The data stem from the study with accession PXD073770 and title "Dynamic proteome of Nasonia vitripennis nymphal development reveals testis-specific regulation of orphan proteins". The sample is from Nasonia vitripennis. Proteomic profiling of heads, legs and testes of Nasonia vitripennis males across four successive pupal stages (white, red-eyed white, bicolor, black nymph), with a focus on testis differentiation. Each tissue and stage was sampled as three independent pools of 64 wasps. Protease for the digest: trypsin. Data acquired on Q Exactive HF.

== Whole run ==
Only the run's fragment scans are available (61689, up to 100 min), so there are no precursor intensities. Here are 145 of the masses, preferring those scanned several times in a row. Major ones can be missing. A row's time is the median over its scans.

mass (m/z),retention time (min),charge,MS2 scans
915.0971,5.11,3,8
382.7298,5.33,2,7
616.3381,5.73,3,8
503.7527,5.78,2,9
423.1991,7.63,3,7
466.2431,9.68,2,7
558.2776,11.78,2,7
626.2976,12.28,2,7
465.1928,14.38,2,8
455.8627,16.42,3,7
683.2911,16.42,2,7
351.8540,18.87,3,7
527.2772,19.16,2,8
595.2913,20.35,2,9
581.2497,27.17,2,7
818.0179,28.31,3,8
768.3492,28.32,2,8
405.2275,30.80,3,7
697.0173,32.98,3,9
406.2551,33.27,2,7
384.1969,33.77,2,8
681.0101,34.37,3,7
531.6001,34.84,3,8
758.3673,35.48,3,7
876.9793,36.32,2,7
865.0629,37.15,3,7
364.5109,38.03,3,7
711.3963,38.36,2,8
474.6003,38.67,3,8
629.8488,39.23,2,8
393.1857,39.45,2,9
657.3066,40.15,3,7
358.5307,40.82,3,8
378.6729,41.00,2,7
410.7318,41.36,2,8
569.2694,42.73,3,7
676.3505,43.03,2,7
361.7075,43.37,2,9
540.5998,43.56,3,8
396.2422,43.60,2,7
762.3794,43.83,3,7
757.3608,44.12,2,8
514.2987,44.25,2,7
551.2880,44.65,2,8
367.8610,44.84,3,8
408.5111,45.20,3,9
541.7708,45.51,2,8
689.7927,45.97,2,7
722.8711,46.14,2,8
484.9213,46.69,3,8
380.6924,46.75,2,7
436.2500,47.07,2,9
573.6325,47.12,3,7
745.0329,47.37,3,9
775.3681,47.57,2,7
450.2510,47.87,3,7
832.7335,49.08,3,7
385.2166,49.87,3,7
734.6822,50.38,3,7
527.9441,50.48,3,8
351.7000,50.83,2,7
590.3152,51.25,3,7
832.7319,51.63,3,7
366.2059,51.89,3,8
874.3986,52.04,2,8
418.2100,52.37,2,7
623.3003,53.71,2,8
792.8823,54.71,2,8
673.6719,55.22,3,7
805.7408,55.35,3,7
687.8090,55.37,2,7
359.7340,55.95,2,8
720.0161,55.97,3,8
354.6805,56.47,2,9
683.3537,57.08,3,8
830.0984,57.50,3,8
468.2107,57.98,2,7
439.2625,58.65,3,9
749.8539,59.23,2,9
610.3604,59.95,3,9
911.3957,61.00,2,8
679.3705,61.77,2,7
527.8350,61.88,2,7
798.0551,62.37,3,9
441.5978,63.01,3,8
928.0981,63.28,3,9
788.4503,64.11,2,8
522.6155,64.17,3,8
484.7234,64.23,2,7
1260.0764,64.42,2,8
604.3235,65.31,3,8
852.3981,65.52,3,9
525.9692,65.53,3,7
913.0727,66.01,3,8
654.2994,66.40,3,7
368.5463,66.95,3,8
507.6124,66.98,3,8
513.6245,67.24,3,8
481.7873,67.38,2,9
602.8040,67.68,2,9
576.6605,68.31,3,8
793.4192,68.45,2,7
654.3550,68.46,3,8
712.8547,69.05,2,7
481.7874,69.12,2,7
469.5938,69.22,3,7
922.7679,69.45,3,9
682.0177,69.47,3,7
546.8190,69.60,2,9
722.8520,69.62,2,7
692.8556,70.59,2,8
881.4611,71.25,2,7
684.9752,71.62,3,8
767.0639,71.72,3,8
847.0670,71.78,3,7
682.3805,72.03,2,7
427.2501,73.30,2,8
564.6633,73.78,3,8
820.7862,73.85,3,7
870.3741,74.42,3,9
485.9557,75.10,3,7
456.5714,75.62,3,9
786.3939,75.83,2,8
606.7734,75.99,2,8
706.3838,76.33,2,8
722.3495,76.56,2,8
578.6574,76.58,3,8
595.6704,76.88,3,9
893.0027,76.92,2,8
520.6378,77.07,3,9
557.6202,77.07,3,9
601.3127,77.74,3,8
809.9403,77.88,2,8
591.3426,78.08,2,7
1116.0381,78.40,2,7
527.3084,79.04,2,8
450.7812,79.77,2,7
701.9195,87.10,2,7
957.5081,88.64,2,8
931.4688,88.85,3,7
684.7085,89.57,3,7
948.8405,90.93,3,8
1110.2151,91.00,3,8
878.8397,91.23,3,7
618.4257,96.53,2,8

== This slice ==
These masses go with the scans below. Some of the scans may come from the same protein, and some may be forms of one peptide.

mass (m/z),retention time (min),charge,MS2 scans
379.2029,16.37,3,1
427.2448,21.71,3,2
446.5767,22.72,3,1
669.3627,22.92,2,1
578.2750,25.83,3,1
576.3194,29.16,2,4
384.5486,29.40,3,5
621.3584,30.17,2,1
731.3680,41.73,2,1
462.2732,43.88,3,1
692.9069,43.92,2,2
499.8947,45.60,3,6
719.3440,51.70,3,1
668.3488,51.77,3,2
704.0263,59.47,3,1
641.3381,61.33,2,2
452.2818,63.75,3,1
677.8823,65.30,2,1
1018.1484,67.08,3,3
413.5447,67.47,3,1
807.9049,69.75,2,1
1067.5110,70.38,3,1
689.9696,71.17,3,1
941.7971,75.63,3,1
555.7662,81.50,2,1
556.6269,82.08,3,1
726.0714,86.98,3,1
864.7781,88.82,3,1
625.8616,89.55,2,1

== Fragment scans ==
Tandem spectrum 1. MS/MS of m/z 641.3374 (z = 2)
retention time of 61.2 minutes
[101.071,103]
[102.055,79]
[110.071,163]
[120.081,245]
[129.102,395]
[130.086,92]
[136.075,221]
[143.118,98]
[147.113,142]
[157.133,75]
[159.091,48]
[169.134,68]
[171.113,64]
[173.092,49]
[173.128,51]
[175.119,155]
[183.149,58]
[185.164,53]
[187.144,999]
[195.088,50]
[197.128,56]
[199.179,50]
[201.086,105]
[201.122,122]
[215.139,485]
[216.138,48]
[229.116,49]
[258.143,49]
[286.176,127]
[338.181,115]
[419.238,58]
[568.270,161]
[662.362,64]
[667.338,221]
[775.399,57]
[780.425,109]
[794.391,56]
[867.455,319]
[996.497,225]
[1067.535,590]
Proposed peptide: TLAESLVTEYR
How sure: 99%
Runners-up: none found
Protein: 3-hydroxyisobutyryl-CoA hydrolase, mitochondrial (A0A7M7QK53)
Ion assignments: y1 (175.119), y2 (338.181), y4 (568.270), y5 (667.338), y6 (780.425), y7 (867.455), y8 (996.497), y9 (1067.535), b2 (215.139), b3 (286.176), b2-H2O (197.128), a2 (187.144), internal-AE-CO (173.092), internal-SL-CO (173.128), internal-AE (201.086), internal-SL (201.122), immonium E (102.055), immonium Y (136.075)

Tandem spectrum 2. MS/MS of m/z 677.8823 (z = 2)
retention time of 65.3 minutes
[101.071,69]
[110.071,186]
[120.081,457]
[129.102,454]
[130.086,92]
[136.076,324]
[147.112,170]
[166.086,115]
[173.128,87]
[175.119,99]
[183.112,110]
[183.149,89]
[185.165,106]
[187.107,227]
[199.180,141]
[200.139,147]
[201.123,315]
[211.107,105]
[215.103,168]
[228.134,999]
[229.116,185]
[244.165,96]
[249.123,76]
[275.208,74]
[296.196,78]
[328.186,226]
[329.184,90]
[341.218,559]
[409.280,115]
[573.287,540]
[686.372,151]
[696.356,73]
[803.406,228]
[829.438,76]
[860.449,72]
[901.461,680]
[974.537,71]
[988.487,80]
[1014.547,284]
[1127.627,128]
Proposed peptide: LNLISQLPEAEK
How sure: 99%
Runners-up: none found
Protein: Eukaryotic translation initiation factor 4 gamma 2 (A0A7M7LQN9)
Ion assignments: y1 (147.112), y5 (573.287), y6 (686.372), y8 (901.461), y9 (1014.547), y10 (1127.627), b2 (228.134), b3 (341.218), y1-H2O (129.102), y1-NH3 (130.086), y3-H2O (329.184), b2-NH3 (211.107), a2 (200.139), internal-IS-CO (173.128), internal-IS-H2O (183.112), internal-IS (201.123), immonium Q (101.071)

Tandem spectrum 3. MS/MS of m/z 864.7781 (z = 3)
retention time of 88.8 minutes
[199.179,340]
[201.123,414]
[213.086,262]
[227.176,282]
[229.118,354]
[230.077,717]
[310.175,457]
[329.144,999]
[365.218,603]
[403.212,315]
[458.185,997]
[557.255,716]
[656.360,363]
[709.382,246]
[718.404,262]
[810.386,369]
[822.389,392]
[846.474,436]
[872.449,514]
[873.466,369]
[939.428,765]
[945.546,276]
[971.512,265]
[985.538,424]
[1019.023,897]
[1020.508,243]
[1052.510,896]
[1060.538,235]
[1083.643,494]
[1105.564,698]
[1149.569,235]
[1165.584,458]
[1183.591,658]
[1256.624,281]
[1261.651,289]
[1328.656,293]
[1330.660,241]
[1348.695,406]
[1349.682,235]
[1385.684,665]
Proposed peptide: TLFAM(+15.99)PETAIGLFPDVGGTYFLSK with an M+1 precursor
How sure: 60%
Runners-up: another sequence or form - 40%
Protein: 3-hydroxyisobutyryl-CoA hydrolase, mitochondrial (A0A7M7QK53), if the peptide is right
Ion assignments: y8 (872.449), y9 (971.512), y11 (1183.591), y12 (1330.660), b12 (1261.651), y11-H2O (1165.584)

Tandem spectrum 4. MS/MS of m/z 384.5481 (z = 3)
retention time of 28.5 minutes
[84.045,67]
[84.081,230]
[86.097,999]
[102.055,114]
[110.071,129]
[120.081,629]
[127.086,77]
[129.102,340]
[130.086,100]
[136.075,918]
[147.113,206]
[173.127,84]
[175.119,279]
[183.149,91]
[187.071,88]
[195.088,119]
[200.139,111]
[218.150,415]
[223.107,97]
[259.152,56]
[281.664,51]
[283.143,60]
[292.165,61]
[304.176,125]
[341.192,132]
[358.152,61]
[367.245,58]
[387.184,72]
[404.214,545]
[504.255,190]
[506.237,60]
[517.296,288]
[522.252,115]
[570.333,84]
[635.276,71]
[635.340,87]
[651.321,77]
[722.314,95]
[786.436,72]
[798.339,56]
Proposed peptide: YKETLLGEAK
How sure: 99%
Runners-up: none found
Protein: Rho GDP-dissociation inhibitor 3 (A0A7M7QLM3)
Ion assignments: y1 (147.113), y2 (218.150), y4 (404.214), y5 (517.296), y5++ (259.152), b2 (292.165), b4 (522.252), b5 (635.340), y1-H2O (129.102), y1-NH3 (130.086), y2-H2O (200.139), y4-NH3 (387.184), internal-GE (187.071), immonium E-H2O (84.045), immonium K-NH3 (84.081), immonium L/I (86.097), immonium E (102.055), immonium Y (136.075)

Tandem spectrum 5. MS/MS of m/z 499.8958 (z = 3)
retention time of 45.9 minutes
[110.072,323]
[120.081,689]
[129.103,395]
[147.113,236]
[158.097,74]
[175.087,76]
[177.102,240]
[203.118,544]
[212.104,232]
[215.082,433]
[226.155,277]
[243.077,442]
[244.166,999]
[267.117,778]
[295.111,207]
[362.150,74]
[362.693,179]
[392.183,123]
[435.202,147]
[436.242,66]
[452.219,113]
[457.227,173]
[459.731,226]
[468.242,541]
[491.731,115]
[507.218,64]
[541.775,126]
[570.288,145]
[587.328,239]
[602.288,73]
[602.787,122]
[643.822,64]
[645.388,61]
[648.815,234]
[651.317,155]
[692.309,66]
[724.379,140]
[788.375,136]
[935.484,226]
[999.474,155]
Proposed peptide: unidentified

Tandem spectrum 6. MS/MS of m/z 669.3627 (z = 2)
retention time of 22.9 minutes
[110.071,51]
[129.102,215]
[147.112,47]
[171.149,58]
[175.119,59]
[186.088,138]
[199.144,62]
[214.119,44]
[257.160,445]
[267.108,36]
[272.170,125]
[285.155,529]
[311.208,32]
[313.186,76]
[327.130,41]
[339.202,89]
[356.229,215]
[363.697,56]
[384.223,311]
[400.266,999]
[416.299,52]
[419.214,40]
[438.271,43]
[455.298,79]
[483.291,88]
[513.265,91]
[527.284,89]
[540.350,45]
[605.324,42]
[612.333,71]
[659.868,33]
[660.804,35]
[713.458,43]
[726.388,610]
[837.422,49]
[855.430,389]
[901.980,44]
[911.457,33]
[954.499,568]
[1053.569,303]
Proposed peptide: AGGVVVEPNDPRK
How sure: 99%
Runners-up: none found
Protein: Rho GDP-dissociation inhibitor 3 (A0A7M7QLM3)
Ion assignments: y1 (147.112), y3 (400.266), y6 (726.388), y6++ (363.697), y7 (855.430), y8 (954.499), y9 (1053.569), y9++ (527.284), b3 (186.088), b4 (285.155), b5 (384.223), b6 (483.291), b7 (612.333), y1-H2O (129.102), y7-H2O (837.422), y7-H2O++ (419.214), a4 (257.160), a5 (356.229), a6 (455.298), internal-VV-CO (171.149), internal-VV (199.144), internal-GGV (214.119), internal-GGVV (313.186), internal-PND (327.130)

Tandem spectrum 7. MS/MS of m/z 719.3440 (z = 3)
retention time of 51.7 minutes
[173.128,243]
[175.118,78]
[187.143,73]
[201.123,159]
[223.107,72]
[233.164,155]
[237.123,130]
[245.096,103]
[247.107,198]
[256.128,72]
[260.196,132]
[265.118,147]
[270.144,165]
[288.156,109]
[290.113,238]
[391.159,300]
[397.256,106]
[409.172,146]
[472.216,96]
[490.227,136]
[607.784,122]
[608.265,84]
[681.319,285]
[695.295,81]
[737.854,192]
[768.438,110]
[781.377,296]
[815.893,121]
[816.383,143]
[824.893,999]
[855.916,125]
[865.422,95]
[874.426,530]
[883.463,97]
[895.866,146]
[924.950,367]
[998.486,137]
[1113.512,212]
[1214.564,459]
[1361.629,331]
Proposed peptide: GSYTVSSLFTDDDKNEHLK
How sure: 99%
Runners-up: none found
Protein: Rho GDP-dissociation inhibitor 3 (A0A7M7QLM3)
Ion assignments: y2 (260.196), y3 (397.256), y6 (768.438), y7 (883.463), y8 (998.486), y9 (1113.512), y10 (1214.564), y10++ (607.784), y11 (1361.629), y11++ (681.319), y12++ (737.854), y13++ (781.377), y14++ (824.893), y15++ (874.426), y16++ (924.950), b4 (409.172), y14-H2O++ (815.893), y14-NH3++ (816.383), y15-H2O++ (865.422), b3-H2O (290.113), b4-H2O (391.159), b5-H2O (490.227), internal-TV-CO (173.128), internal-TV (201.123), internal-YT-CO (237.123), internal-YT-H2O (247.107), internal-YT (265.118), internal-TVS-H2O (270.144), internal-TVS (288.156)

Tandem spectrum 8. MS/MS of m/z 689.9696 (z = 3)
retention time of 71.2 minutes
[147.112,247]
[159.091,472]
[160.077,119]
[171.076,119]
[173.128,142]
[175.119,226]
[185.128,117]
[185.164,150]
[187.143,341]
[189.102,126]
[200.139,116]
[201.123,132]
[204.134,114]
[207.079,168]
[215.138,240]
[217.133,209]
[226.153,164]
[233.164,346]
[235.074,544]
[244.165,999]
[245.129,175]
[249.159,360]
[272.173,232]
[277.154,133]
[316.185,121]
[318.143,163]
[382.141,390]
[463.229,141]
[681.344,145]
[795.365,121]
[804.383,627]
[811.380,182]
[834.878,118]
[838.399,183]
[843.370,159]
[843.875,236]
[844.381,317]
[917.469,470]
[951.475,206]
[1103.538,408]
Proposed peptide: unidentified

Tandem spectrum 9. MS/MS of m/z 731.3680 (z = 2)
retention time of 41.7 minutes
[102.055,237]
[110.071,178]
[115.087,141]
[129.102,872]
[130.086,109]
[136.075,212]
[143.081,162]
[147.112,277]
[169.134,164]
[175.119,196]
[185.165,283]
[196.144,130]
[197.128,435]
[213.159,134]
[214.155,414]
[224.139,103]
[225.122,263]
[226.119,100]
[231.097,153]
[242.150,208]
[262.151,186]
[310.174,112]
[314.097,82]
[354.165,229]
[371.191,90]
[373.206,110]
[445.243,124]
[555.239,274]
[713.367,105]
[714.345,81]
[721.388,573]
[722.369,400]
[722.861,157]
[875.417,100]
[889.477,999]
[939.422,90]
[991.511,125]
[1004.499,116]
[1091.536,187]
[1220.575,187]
Proposed peptide: QLESDPAPNSLYK
How sure: 99%
Runners-up: none found
Protein: Eukaryotic translation initiation factor 4 gamma 2 (A0A7M7LQN9)
Ion assignments: y1 (147.112), y2 (310.174), y6 (721.388), y8 (889.477), y8++ (445.243), y9 (1004.499), y10 (1091.536), y11 (1220.575), b2 (242.150), b3 (371.191), y1-H2O (129.102), y1-NH3 (130.086), b2-H2O (224.139), b2-NH3 (225.122), b3-NH3 (354.165), b5-H2O (555.239), a2 (214.155), immonium E (102.055), immonium Y (136.075)

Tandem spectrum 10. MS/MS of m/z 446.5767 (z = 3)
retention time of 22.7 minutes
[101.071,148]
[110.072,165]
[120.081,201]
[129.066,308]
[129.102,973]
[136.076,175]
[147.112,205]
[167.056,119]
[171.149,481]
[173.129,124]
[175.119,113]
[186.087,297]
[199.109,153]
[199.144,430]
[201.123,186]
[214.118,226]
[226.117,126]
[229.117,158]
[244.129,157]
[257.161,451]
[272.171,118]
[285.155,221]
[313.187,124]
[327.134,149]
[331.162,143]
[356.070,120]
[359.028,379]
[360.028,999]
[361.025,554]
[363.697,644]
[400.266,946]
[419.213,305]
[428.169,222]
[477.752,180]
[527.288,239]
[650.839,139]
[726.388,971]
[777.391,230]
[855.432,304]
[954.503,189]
Same neutral mass as scan 6, at another charge and at about the same time. Shared peaks include that scan's b4, y1, y3, y6, y6++, y7, y8 and y9++.
Proposed peptide: AGGVVVEPNDPRK
How sure: 99%
Runners-up: none found
Protein: Rho GDP-dissociation inhibitor 3 (A0A7M7QLM3)
Ion assignments: y1 (147.112), y3 (400.266), y6 (726.388), y6++ (363.697), y7 (855.432), y8 (954.503), y8++ (477.752), y9++ (527.288), b2 (129.066), b3 (186.087), b4 (285.155), y1-H2O (129.102), y7-H2O++ (419.213), a2 (101.071), a4 (257.161), internal-VV-CO (171.149), internal-VV (199.144), internal-VE-CO (201.123), internal-GGV (214.118), internal-VE (229.117), internal-GGVV (313.187)

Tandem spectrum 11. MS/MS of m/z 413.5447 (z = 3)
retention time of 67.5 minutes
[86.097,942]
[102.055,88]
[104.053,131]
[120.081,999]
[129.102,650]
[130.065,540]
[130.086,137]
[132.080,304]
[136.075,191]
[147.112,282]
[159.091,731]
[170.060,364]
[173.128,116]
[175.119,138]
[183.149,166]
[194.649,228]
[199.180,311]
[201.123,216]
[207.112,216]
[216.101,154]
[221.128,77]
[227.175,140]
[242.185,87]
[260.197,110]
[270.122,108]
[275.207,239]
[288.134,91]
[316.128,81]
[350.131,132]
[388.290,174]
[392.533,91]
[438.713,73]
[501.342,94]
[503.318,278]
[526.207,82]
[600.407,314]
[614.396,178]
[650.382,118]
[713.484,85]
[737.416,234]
Proposed peptide: WEWSFDIKK
How sure: 99%
Runners-up: none found
Protein: Rho GDP-dissociation inhibitor 3 (A0A7M7QLM3)
Ion assignments: y1 (147.112), y2 (275.207), y3 (388.290), y3++ (194.649), y4 (503.318), y5 (650.382), y6 (737.416), b2 (316.128), y1-H2O (129.102), y1-NH3 (130.086), a2 (288.134), internal-IK (242.185), internal-SFD (350.131), immonium L/I (86.097), immonium E (102.055), immonium F (120.081), immonium W (159.091)

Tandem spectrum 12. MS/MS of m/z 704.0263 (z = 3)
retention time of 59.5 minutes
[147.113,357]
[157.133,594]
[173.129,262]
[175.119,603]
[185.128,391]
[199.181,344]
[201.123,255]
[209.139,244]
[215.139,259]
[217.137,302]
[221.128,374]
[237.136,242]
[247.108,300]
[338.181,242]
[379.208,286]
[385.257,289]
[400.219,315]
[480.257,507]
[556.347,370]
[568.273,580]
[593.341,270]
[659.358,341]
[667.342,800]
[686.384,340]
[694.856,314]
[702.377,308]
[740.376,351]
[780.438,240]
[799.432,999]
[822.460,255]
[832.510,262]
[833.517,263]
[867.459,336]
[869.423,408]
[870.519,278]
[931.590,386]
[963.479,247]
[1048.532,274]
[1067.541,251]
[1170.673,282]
Relative to scan 1, the neutral mass is about 828.40 Da heavier. Recurring here: scan 1's y1, y2, y4, y5, y7 and y9.
Proposed peptide: AIEEGSNKTLAESLVTEYR
How sure: 90%
Runners-up: none found
Protein: 3-hydroxyisobutyryl-CoA hydrolase, mitochondrial (A0A7M7QK53)
Ion assignments: y1 (175.119), y2 (338.181), y4 (568.273), y5 (667.342), y7 (867.459), y9 (1067.541), y17++ (963.479), b2 (185.128), a2 (157.133)

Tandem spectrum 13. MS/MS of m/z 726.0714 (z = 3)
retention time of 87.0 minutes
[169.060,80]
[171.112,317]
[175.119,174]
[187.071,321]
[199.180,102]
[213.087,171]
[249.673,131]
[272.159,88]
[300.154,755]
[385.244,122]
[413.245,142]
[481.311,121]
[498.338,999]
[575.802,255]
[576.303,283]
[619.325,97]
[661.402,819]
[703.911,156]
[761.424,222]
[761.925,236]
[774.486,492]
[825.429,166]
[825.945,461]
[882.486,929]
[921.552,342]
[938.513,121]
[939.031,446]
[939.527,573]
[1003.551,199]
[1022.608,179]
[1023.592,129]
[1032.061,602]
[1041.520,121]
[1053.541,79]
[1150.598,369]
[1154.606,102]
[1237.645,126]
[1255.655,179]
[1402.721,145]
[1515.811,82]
Proposed peptide: LGEILEDRDLTFLYPLLR
How sure: 99%
Runners-up: none found
Protein: Eukaryotic translation initiation factor 4 gamma 2 (A0A7M7LQN9)
Ion assignments: y1 (175.119), y4 (498.338), y4++ (249.673), y5 (661.402), y6 (774.486), y7 (921.552), y8 (1022.608), y11++ (703.911), y12++ (761.424), y13++ (825.945), y14++ (882.486), y15++ (939.031), y16++ (1003.551), y17++ (1032.061), b2 (171.112), b3 (300.154), b9 (1041.520), b10 (1154.606), b11 (1255.655), b12 (1402.721), b13 (1515.811), y4-NH3 (481.311), b11-H2O (1237.645), b11-H2O++ (619.325), a3 (272.159), y12++ isotope (761.925), y15++ isotope (939.527)
Another precursor seems to contribute: EGLPDLSSYLDKL (2+, m/z 725.38): b2 (187.071), y7 (825.429), y8 (938.513), y9 (1053.541), y10 (1150.598)

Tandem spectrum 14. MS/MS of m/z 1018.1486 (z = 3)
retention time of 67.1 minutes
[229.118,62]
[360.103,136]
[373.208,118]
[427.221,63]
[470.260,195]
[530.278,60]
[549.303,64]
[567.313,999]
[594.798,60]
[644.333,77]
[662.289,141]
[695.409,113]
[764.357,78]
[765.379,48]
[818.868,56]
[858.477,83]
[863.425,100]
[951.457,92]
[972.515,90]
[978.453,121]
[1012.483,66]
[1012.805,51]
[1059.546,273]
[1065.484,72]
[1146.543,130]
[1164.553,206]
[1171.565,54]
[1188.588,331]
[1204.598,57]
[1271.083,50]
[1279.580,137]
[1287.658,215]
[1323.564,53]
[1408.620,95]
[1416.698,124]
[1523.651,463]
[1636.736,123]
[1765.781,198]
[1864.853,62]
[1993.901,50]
Proposed peptide: (+42.01)-SAPTLDHVDSVDEDLEVESNYKPPPEK
How sure: 99%
Runners-up: none found
Protein: Rho GDP-dissociation inhibitor 3 (A0A7M7QLM3)
Ion assignments: y3 (373.208), y4 (470.260), y5 (567.313), y6 (695.409), y7 (858.477), y8 (972.515), y9 (1059.546), y9++ (530.278), y10 (1188.588), y10++ (594.798), y11 (1287.658), y11++ (644.333), y12 (1416.698), y22++ (1271.083), y25+++ (951.457), b7 (764.357), b8 (863.425), b9 (978.453), b10 (1065.484), b11 (1164.553), b12 (1279.580), b13 (1408.620), b14 (1523.651), b15 (1636.736), b15++ (818.868), b16 (1765.781), b17 (1864.853), b18 (1993.901), y5-H2O (549.303), y10-NH3 (1171.565), b11-H2O (1146.543), internal-LD (229.118), internal-DED (360.103), internal-PTLD (427.221)

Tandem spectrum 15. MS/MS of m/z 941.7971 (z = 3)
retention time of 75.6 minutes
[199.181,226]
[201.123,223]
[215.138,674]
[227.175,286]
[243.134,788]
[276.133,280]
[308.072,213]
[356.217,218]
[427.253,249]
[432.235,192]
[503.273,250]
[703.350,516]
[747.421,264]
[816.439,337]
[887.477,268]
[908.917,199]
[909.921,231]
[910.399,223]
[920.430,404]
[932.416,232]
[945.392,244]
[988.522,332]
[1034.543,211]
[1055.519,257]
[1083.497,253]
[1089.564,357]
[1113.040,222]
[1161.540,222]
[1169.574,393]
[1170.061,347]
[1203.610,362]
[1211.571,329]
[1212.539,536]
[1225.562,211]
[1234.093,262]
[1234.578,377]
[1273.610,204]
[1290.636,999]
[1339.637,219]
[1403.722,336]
Proposed peptide: ELLENNSNVDEILKQYSSENVEQK with an M+1 precursor
How sure: 60%
Runners-up: ELLENN(+0.98)SNVDEILKQYSSENVEQK - 20%; another sequence or form - 20%
Deamidation and a 13C precursor both add about 1 Da.
Protein: 3-hydroxyisobutyryl-CoA hydrolase, mitochondrial (A0A7M7QK53)
Ion assignments (best match): y4 (503.273), y8 (920.430), y9 (1083.497), y10 (1211.571), y11 (1339.637), y18++ (1055.519), y20++ (1169.574), y21++ (1234.093), y22++ (1290.636), b2 (243.134), b3 (356.217), y21-NH3++ (1225.562), a2 (215.138), internal-LL-CO (199.181), internal-LL (227.175)

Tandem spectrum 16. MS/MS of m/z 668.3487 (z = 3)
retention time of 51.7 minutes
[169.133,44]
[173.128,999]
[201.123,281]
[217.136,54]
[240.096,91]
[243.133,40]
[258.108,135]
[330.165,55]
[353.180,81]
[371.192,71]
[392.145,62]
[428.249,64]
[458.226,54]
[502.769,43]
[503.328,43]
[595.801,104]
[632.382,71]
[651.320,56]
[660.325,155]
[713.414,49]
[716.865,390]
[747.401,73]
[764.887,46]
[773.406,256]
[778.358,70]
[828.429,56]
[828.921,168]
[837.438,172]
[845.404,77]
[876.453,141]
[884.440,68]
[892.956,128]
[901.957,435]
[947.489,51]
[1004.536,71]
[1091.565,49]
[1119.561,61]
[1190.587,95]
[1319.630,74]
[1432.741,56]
Proposed peptide: SIEQILEADKEDESLRK
How sure: 99%
Runners-up: none found
Protein: Rho GDP-dissociation inhibitor 3 (A0A7M7QLM3)
Ion assignments: y4 (503.328), y6 (747.401), y8 (1004.536), y8++ (502.769), y9 (1119.561), y10 (1190.587), y10++ (595.801), y11 (1319.630), y11++ (660.325), y12 (1432.741), y12++ (716.865), y13++ (773.406), y14++ (837.438), y15++ (901.957), b2 (201.123), b3 (330.165), b4 (458.226), y11-H2O++ (651.320), y13-NH3++ (764.887), y14-H2O++ (828.429), y14-NH3++ (828.921), y15-H2O++ (892.956), a2 (173.128), internal-EQ-H2O (240.096), internal-IE (243.133), internal-EQ (258.108), internal-IEQ-H2O (353.180), internal-IEQ (371.192)

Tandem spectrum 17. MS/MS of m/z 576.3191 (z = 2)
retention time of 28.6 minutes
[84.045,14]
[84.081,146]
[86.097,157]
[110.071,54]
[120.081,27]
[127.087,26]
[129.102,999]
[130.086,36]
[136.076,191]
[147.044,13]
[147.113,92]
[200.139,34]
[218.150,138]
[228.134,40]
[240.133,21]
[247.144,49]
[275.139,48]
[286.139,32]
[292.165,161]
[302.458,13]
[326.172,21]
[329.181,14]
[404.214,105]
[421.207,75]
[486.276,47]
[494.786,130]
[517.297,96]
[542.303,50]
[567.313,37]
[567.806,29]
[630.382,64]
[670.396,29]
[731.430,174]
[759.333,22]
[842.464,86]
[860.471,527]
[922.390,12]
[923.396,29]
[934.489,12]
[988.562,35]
Same neutral mass as scan 4, in a different charge state and at about the same time. Shared peaks include that scan's b2, y1, y2, y4 and y5.
Proposed peptide: YKETLLGEAK
How sure: 99%
Runners-up: none found
Protein: Rho GDP-dissociation inhibitor 3 (A0A7M7QLM3)
Ion assignments: y1 (147.113), y2 (218.150), y4 (404.214), y5 (517.297), y6 (630.382), y7 (731.430), y8 (860.471), y9 (988.562), y9++ (494.786), b2 (292.165), b3 (421.207), b8 (934.489), y1-H2O (129.102), y1-NH3 (130.086), y2-H2O (200.139), y3-H2O (329.181), y8-H2O (842.464), y9-NH3++ (486.276), b2-NH3 (275.139), precursor-H2O++ (567.313), precursor-NH3++ (567.806), immonium E-H2O (84.045), immonium K-NH3 (84.081), immonium L/I (86.097), immonium Y (136.076)

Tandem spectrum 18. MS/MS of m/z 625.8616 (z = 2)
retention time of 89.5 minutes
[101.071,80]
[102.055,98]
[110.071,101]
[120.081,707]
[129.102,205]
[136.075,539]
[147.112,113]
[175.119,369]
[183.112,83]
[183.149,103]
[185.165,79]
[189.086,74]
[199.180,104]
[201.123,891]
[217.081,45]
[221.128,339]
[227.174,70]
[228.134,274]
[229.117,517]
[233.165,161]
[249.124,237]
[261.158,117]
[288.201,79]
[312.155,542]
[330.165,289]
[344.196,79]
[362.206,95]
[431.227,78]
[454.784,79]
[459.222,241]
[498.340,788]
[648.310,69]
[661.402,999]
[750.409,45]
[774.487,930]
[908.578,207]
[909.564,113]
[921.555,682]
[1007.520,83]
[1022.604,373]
Relative to scan 13, this peptide measures about 925.48 Da lighter. Recurring here: scan 13's y1, y4, y5, y6, y7 and y8. Moved by the same mass: that scan's b10 to 229.117 (b2 here), b11 to 330.165 (b3 here).
Proposed peptide: DLTFLYPLLR
How sure: 99%
Runners-up: none found
Protein: Eukaryotic translation initiation factor 4 gamma 2 (A0A7M7LQN9)
Ion assignments: y1 (175.119), y2 (288.201), y4 (498.340), y5 (661.402), y6 (774.487), y7 (921.555), y8 (1022.604), b2 (229.117), b3 (330.165), b3-H2O (312.155), b4-H2O (459.222), a2 (201.123), internal-LL-CO (199.180), internal-TF-CO (221.128), internal-LL (227.174), internal-FL-CO (233.165), internal-TF (249.124), internal-FL (261.158), internal-LTF-H2O (344.196), internal-LTF (362.206), immonium F (120.081), immonium Y (136.075)

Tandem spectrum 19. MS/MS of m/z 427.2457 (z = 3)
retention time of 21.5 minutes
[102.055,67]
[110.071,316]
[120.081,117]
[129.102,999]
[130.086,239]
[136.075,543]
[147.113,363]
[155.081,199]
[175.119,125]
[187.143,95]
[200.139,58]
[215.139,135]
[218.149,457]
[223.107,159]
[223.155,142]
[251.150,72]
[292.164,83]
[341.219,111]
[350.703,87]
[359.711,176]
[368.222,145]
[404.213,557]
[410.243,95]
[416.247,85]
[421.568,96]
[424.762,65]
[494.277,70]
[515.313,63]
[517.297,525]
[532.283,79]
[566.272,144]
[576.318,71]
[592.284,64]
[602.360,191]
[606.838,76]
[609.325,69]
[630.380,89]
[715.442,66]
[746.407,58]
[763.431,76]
Compared with scan 17, the neutral mass is about 128.09 Da heavier. The peaks in common include scan 17's y1, y2, y4, y5 and y6.
Proposed peptide: KYKETLLGEAK
How sure: 99%
Runners-up: none found
Protein: Rho GDP-dissociation inhibitor 3 (A0A7M7QLM3)
Ion assignments: y1 (147.113), y2 (218.149), y4 (404.213), y5 (517.297), y6 (630.380), y10++ (576.318), b2 (292.164), b6 (763.431), y1-H2O (129.102), y1-NH3 (130.086), y2-H2O (200.139), b6-NH3 (746.407), precursor-NH3+++ (421.568), internal-TL-CO (187.143), internal-TL (215.139), immonium E (102.055), immonium Y (136.075)

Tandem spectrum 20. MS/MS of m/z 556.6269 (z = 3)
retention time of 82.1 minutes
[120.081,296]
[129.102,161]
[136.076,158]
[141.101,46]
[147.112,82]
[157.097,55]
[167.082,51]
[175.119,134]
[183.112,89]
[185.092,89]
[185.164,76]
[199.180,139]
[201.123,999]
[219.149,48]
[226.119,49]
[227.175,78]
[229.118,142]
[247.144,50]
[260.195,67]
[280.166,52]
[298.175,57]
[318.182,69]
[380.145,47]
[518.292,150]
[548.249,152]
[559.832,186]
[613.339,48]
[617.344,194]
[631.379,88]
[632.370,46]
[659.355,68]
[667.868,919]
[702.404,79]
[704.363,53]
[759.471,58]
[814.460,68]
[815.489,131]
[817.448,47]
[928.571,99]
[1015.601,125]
Proposed peptide: unknown

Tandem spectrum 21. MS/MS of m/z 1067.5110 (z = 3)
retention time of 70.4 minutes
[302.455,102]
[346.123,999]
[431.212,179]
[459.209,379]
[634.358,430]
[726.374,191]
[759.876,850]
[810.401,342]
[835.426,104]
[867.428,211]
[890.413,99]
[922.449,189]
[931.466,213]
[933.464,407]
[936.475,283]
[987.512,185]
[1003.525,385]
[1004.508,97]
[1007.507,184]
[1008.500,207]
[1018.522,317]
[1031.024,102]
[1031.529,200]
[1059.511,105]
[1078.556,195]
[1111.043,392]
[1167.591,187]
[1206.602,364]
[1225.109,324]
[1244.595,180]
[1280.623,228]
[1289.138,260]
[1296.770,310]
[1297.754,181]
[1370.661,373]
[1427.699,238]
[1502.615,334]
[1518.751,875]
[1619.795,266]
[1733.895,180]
Proposed peptide: SEEIYQDLC(+57.02)SLQLTPSQGAAATSTTGGEKR with an M+2 precursor
How sure: 98%
Runners-up: none found
Protein: Protein vav (A0A7M7Q3H7)
Ion assignments: y8 (835.426), y9 (936.475), y10 (1007.507), y11 (1078.556), y13 (1206.602), y16 (1518.751), y16++ (759.876), y17 (1619.795), y17++ (810.401), y20++ (987.512), y21++ (1031.024), y22++ (1111.043), y23++ (1167.591), y24++ (1225.109), y25++ (1289.138), y26++ (1370.661), b3 (346.123), b4 (459.209), y19-NH3++ (922.449), y25-NH3++ (1280.623), a4 (431.212), y21++ isotope (1031.529)

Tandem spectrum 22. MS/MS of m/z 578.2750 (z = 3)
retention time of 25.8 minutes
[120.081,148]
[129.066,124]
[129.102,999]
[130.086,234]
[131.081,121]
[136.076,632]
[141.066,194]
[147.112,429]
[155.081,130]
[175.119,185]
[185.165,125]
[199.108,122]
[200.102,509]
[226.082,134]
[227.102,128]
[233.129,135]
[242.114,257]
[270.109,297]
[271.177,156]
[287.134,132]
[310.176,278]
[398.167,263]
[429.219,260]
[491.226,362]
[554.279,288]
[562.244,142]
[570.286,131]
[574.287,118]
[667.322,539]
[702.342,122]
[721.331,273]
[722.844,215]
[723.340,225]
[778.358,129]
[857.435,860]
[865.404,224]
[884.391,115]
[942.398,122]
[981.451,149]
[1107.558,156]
Proposed peptide: unknown

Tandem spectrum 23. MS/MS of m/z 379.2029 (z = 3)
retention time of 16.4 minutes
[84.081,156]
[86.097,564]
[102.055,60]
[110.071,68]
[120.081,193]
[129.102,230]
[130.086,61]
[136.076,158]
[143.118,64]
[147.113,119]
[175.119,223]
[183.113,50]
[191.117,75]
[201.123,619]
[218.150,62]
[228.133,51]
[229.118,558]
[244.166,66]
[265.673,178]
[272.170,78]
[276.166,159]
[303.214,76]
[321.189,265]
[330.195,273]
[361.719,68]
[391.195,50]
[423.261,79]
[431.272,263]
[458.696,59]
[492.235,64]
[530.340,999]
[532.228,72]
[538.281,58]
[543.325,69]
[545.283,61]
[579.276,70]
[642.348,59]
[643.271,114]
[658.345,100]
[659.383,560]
Proposed peptide: unknown

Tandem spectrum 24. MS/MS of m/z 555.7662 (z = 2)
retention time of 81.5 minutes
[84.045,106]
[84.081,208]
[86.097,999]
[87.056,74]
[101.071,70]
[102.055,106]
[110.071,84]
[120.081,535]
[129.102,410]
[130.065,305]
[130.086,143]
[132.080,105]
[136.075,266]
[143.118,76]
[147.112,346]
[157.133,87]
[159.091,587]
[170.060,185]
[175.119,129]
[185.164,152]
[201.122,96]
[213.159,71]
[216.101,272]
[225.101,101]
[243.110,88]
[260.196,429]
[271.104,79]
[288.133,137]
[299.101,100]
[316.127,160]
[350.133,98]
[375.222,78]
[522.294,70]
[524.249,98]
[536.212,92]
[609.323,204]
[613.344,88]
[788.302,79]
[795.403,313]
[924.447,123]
Against scan 11, the neutral mass is about 128.09 Da lighter. The peaks in common include that scan's b2 and y1. Shifted by that mass: that scan's y3 to 260.196 (y2 here), y4 to 375.222 (y3 here), y5 to 522.294 (y4 here), y6 to 609.323 (y5 here).
Proposed peptide: WEWSFDIK
How sure: 99%
Runners-up: none found
Protein: Rho GDP-dissociation inhibitor 3 (A0A7M7QLM3)
Ion assignments: y1 (147.112), y2 (260.196), y3 (375.222), y4 (522.294), y5 (609.323), y6 (795.403), y7 (924.447), b2 (316.127), y1-H2O (129.102), y1-NH3 (130.086), a2 (288.133), internal-SFD (350.133), internal-WSFD (536.212), immonium E-H2O (84.045), immonium K-NH3 (84.081), immonium L/I (86.097), immonium E (102.055), immonium F (120.081), immonium W (159.091)

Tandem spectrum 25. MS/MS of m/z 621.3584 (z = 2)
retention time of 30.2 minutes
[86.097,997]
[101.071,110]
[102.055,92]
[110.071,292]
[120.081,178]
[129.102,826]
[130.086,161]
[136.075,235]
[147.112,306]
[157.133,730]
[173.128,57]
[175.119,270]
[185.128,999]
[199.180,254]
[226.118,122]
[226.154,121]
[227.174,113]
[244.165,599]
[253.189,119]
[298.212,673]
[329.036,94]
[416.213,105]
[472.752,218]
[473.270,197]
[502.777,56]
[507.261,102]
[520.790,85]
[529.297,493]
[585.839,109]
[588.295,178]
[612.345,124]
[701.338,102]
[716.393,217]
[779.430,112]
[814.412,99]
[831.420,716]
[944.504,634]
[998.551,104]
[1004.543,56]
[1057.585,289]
Proposed peptide: ALLIDKDQTPK
How sure: 99%
Runners-up: none found
Protein: 3-hydroxyisobutyryl-CoA hydrolase, mitochondrial (A0A7M7QK53)
Ion assignments: y1 (147.112), y2 (244.165), y4 (473.270), y5 (588.295), y6 (716.393), y7 (831.420), y7++ (416.213), y8 (944.504), y8++ (472.752), y9 (1057.585), y9++ (529.297), y10++ (585.839), b2 (185.128), b3 (298.212), b9 (998.551), y1-H2O (129.102), y1-NH3 (130.086), y2-H2O (226.154), a2 (157.133), internal-LL-CO (199.180), internal-LL (227.174), immonium L/I (86.097), immonium Q (101.071)

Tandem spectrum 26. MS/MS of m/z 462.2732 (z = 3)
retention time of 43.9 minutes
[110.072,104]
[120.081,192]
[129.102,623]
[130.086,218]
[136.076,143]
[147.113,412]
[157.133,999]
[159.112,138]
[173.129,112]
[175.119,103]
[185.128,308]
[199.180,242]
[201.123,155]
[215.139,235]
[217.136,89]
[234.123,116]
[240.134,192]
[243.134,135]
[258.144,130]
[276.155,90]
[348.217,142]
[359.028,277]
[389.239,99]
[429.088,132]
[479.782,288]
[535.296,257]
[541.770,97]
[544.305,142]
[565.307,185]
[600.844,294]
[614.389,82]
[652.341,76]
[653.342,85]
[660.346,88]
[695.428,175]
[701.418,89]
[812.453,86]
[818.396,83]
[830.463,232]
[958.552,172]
Proposed peptide: ALIEKEQALLEK
How sure: 99%
Runners-up: none found
Protein: Eukaryotic translation initiation factor 4 gamma 2 (A0A7M7LQN9)
Ion assignments: y1 (147.113), y2 (276.155), y3 (389.239), y6 (701.418), y7 (830.463), y8 (958.552), y8++ (479.782), y9++ (544.305), y10++ (600.844), b2 (185.128), b7 (812.453), y1-H2O (129.102), y1-NH3 (130.086), y2-H2O (258.144), y9-H2O++ (535.296), a2 (157.133), internal-IE-CO (215.139), internal-IE (243.134)

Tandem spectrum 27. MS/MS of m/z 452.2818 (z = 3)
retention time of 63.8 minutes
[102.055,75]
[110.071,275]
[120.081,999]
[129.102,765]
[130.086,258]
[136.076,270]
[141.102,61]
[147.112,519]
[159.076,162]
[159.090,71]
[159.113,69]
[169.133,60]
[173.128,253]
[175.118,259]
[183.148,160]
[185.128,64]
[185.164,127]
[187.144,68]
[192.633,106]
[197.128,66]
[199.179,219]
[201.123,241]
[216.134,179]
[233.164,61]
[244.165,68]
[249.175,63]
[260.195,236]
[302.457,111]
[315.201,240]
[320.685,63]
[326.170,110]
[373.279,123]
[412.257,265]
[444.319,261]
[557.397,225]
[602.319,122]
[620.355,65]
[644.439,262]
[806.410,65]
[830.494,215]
Proposed peptide: SKVPIDASLALLK
How sure: 99%
Runners-up: none found
Protein: Integrator complex subunit 11 (100115203, A0A7M7GFM2)
Ion assignments: y1 (147.112), y2 (260.195), y3 (373.279), y3++ (187.144), y4 (444.319), y5 (557.397), y6 (644.439), y8 (830.494), b2 (216.134), b3 (315.201), b4 (412.257), b6++ (320.685), y1-H2O (129.102), y1-NH3 (130.086), internal-PID (326.170)

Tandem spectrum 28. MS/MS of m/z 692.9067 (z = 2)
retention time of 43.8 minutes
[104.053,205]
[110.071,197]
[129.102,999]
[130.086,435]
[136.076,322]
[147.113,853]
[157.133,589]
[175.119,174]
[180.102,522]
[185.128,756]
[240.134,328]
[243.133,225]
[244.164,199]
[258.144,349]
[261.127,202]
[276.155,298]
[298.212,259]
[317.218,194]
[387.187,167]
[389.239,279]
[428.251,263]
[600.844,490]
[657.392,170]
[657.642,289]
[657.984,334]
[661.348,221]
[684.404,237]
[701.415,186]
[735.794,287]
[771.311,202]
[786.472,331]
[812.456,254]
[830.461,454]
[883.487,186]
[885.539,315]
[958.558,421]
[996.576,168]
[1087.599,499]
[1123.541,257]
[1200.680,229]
The same neutral mass as scan 26, in a different charge state and at about the same time. Shared peaks include scan 26's b7, y1, y2, y3, y6, y7, y8 and y10++.
Proposed peptide: ALIEKEQALLEK
How sure: 99%
Runners-up: none found
Protein: Eukaryotic translation initiation factor 4 gamma 2 (A0A7M7LQN9)
Ion assignments: y1 (147.113), y2 (276.155), y3 (389.239), y6 (701.415), y7 (830.461), y8 (958.558), y9 (1087.599), y10 (1200.680), y10++ (600.844), y11++ (657.392), b2 (185.128), b3 (298.212), b7 (812.456), b8 (883.487), b9 (996.576), y1-H2O (129.102), y1-NH3 (130.086), y2-H2O (258.144), a2 (157.133), internal-IE (243.133), internal-EKE (387.187)

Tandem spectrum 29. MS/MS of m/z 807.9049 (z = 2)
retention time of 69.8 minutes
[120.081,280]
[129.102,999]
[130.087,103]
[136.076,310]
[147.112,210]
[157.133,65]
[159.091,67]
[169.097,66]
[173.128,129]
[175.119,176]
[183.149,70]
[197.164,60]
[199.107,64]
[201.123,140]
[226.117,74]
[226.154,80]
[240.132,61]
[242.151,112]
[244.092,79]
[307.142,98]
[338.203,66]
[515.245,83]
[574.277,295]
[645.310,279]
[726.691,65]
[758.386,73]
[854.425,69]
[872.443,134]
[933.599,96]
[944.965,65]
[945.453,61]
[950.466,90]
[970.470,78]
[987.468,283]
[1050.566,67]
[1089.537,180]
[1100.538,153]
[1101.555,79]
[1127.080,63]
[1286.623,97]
Proposed peptide: SLQDAIDNIAPAAC(+57.02)R
How sure: 90%
Runners-up: none found
Protein: Protein vav (A0A7M7Q3H7)
Ion assignments: y1 (175.119), y5 (574.277), y6 (645.310), y7 (758.386), y8 (872.443), y9 (987.468), y10 (1100.538), y12 (1286.623), b2 (201.123), b5 (515.245), b9 (970.470), a2 (173.128), internal-APA (240.132)

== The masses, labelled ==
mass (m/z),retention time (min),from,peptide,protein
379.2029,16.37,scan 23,unassigned,-
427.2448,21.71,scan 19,KYKETLLGEAK,Rho GDP-dissociation inhibitor 3 (A0A7M7QLM3)
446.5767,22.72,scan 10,AGGVVVEPNDPRK,Rho GDP-dissociation inhibitor 3 (A0A7M7QLM3)
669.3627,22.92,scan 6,AGGVVVEPNDPRK,Rho GDP-dissociation inhibitor 3 (A0A7M7QLM3)
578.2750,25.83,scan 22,unassigned,-
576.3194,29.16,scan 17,YKETLLGEAK,Rho GDP-dissociation inhibitor 3 (A0A7M7QLM3)
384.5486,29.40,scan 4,YKETLLGEAK,Rho GDP-dissociation inhibitor 3 (A0A7M7QLM3)
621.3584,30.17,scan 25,ALLIDKDQTPK,"3-hydroxyisobutyryl-CoA hydrolase, mitochondrial (A0A7M7QK53)"
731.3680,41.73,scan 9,QLESDPAPNSLYK,Eukaryotic translation initiation factor 4 gamma 2 (A0A7M7LQN9)
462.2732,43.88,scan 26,ALIEKEQALLEK,Eukaryotic translation initiation factor 4 gamma 2 (A0A7M7LQN9)
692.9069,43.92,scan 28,ALIEKEQALLEK,Eukaryotic translation initiation factor 4 gamma 2 (A0A7M7LQN9)
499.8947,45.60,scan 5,unassigned,-
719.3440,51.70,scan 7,GSYTVSSLFTDDDKNEHLK,Rho GDP-dissociation inhibitor 3 (A0A7M7QLM3)
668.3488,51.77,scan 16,SIEQILEADKEDESLRK,Rho GDP-dissociation inhibitor 3 (A0A7M7QLM3)
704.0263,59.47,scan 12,AIEEGSNKTLAESLVTEYR,"3-hydroxyisobutyryl-CoA hydrolase, mitochondrial (A0A7M7QK53)"
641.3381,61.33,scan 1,TLAESLVTEYR,"3-hydroxyisobutyryl-CoA hydrolase, mitochondrial (A0A7M7QK53)"
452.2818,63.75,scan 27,SKVPIDASLALLK,Integrator complex subunit 11 (A0A7M7GFM2)
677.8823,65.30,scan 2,LNLISQLPEAEK,Eukaryotic translation initiation factor 4 gamma 2 (A0A7M7LQN9)
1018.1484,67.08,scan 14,(+42.01)-SAPTLDHVDSVDEDLEVESNYKPPPEK,Rho GDP-dissociation inhibitor 3 (A0A7M7QLM3)
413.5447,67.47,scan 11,WEWSFDIKK,Rho GDP-dissociation inhibitor 3 (A0A7M7QLM3)
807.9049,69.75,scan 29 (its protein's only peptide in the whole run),SLQDAIDNIAPAAC(+57.02)R,Protein vav (A0A7M7Q3H7) (rests on one peptide)
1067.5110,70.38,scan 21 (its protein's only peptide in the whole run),SEEIYQDLC(+57.02)SLQLTPSQGAAATSTTGGEKR with an M+2 precursor,Protein vav (A0A7M7Q3H7) (rests on one peptide)
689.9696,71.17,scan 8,unassigned,-
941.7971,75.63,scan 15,ELLENNSNVDEILKQYSSENVEQK with an M+1 precursor (uncertain),"3-hydroxyisobutyryl-CoA hydrolase, mitochondrial (A0A7M7QK53)"
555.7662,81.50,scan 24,WEWSFDIK,Rho GDP-dissociation inhibitor 3 (A0A7M7QLM3)
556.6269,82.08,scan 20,unassigned,-
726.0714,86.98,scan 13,LGEILEDRDLTFLYPLLR,Eukaryotic translation initiation factor 4 gamma 2 (A0A7M7LQN9)
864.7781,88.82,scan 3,TLFAM(+15.99)PETAIGLFPDVGGTYFLSK with an M+1 precursor (uncertain),"3-hydroxyisobutyryl-CoA hydrolase, mitochondrial (A0A7M7QK53), if the peptide is right"
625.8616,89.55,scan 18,DLTFLYPLLR,Eukaryotic translation initiation factor 4 gamma 2 (A0A7M7LQN9)

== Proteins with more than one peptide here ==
- Scans 1, 12, 15 and 25: 4 peptides of 3-hydroxyisobutyryl-CoA hydrolase, mitochondrial (A0A7M7QK53). These scans cover residues 230-253, 308-326 and 344-354 of its 386 residues. Scan 3 may belong here too.
- Scans 2, 9, 13, 18, 26 and 28: 5 peptides of Eukaryotic translation initiation factor 4 gamma 2 (A0A7M7LQN9). These scans cover residues 714-725, 730-747, 755-767 and 814-825 of its 926 residues.
- Scans 4, 6, 7, 10, 11, 14, 16, 17, 19 and 24: 8 peptides of Rho GDP-dissociation inhibitor 3 (A0A7M7QLM3). These scans cover residues 2-68 and 174-201 of its 205 residues.
- Scans 21 and 29: 2 peptides of Protein vav (A0A7M7Q3H7). These scans cover residues 210-239 and 566-580 of its 823 residues.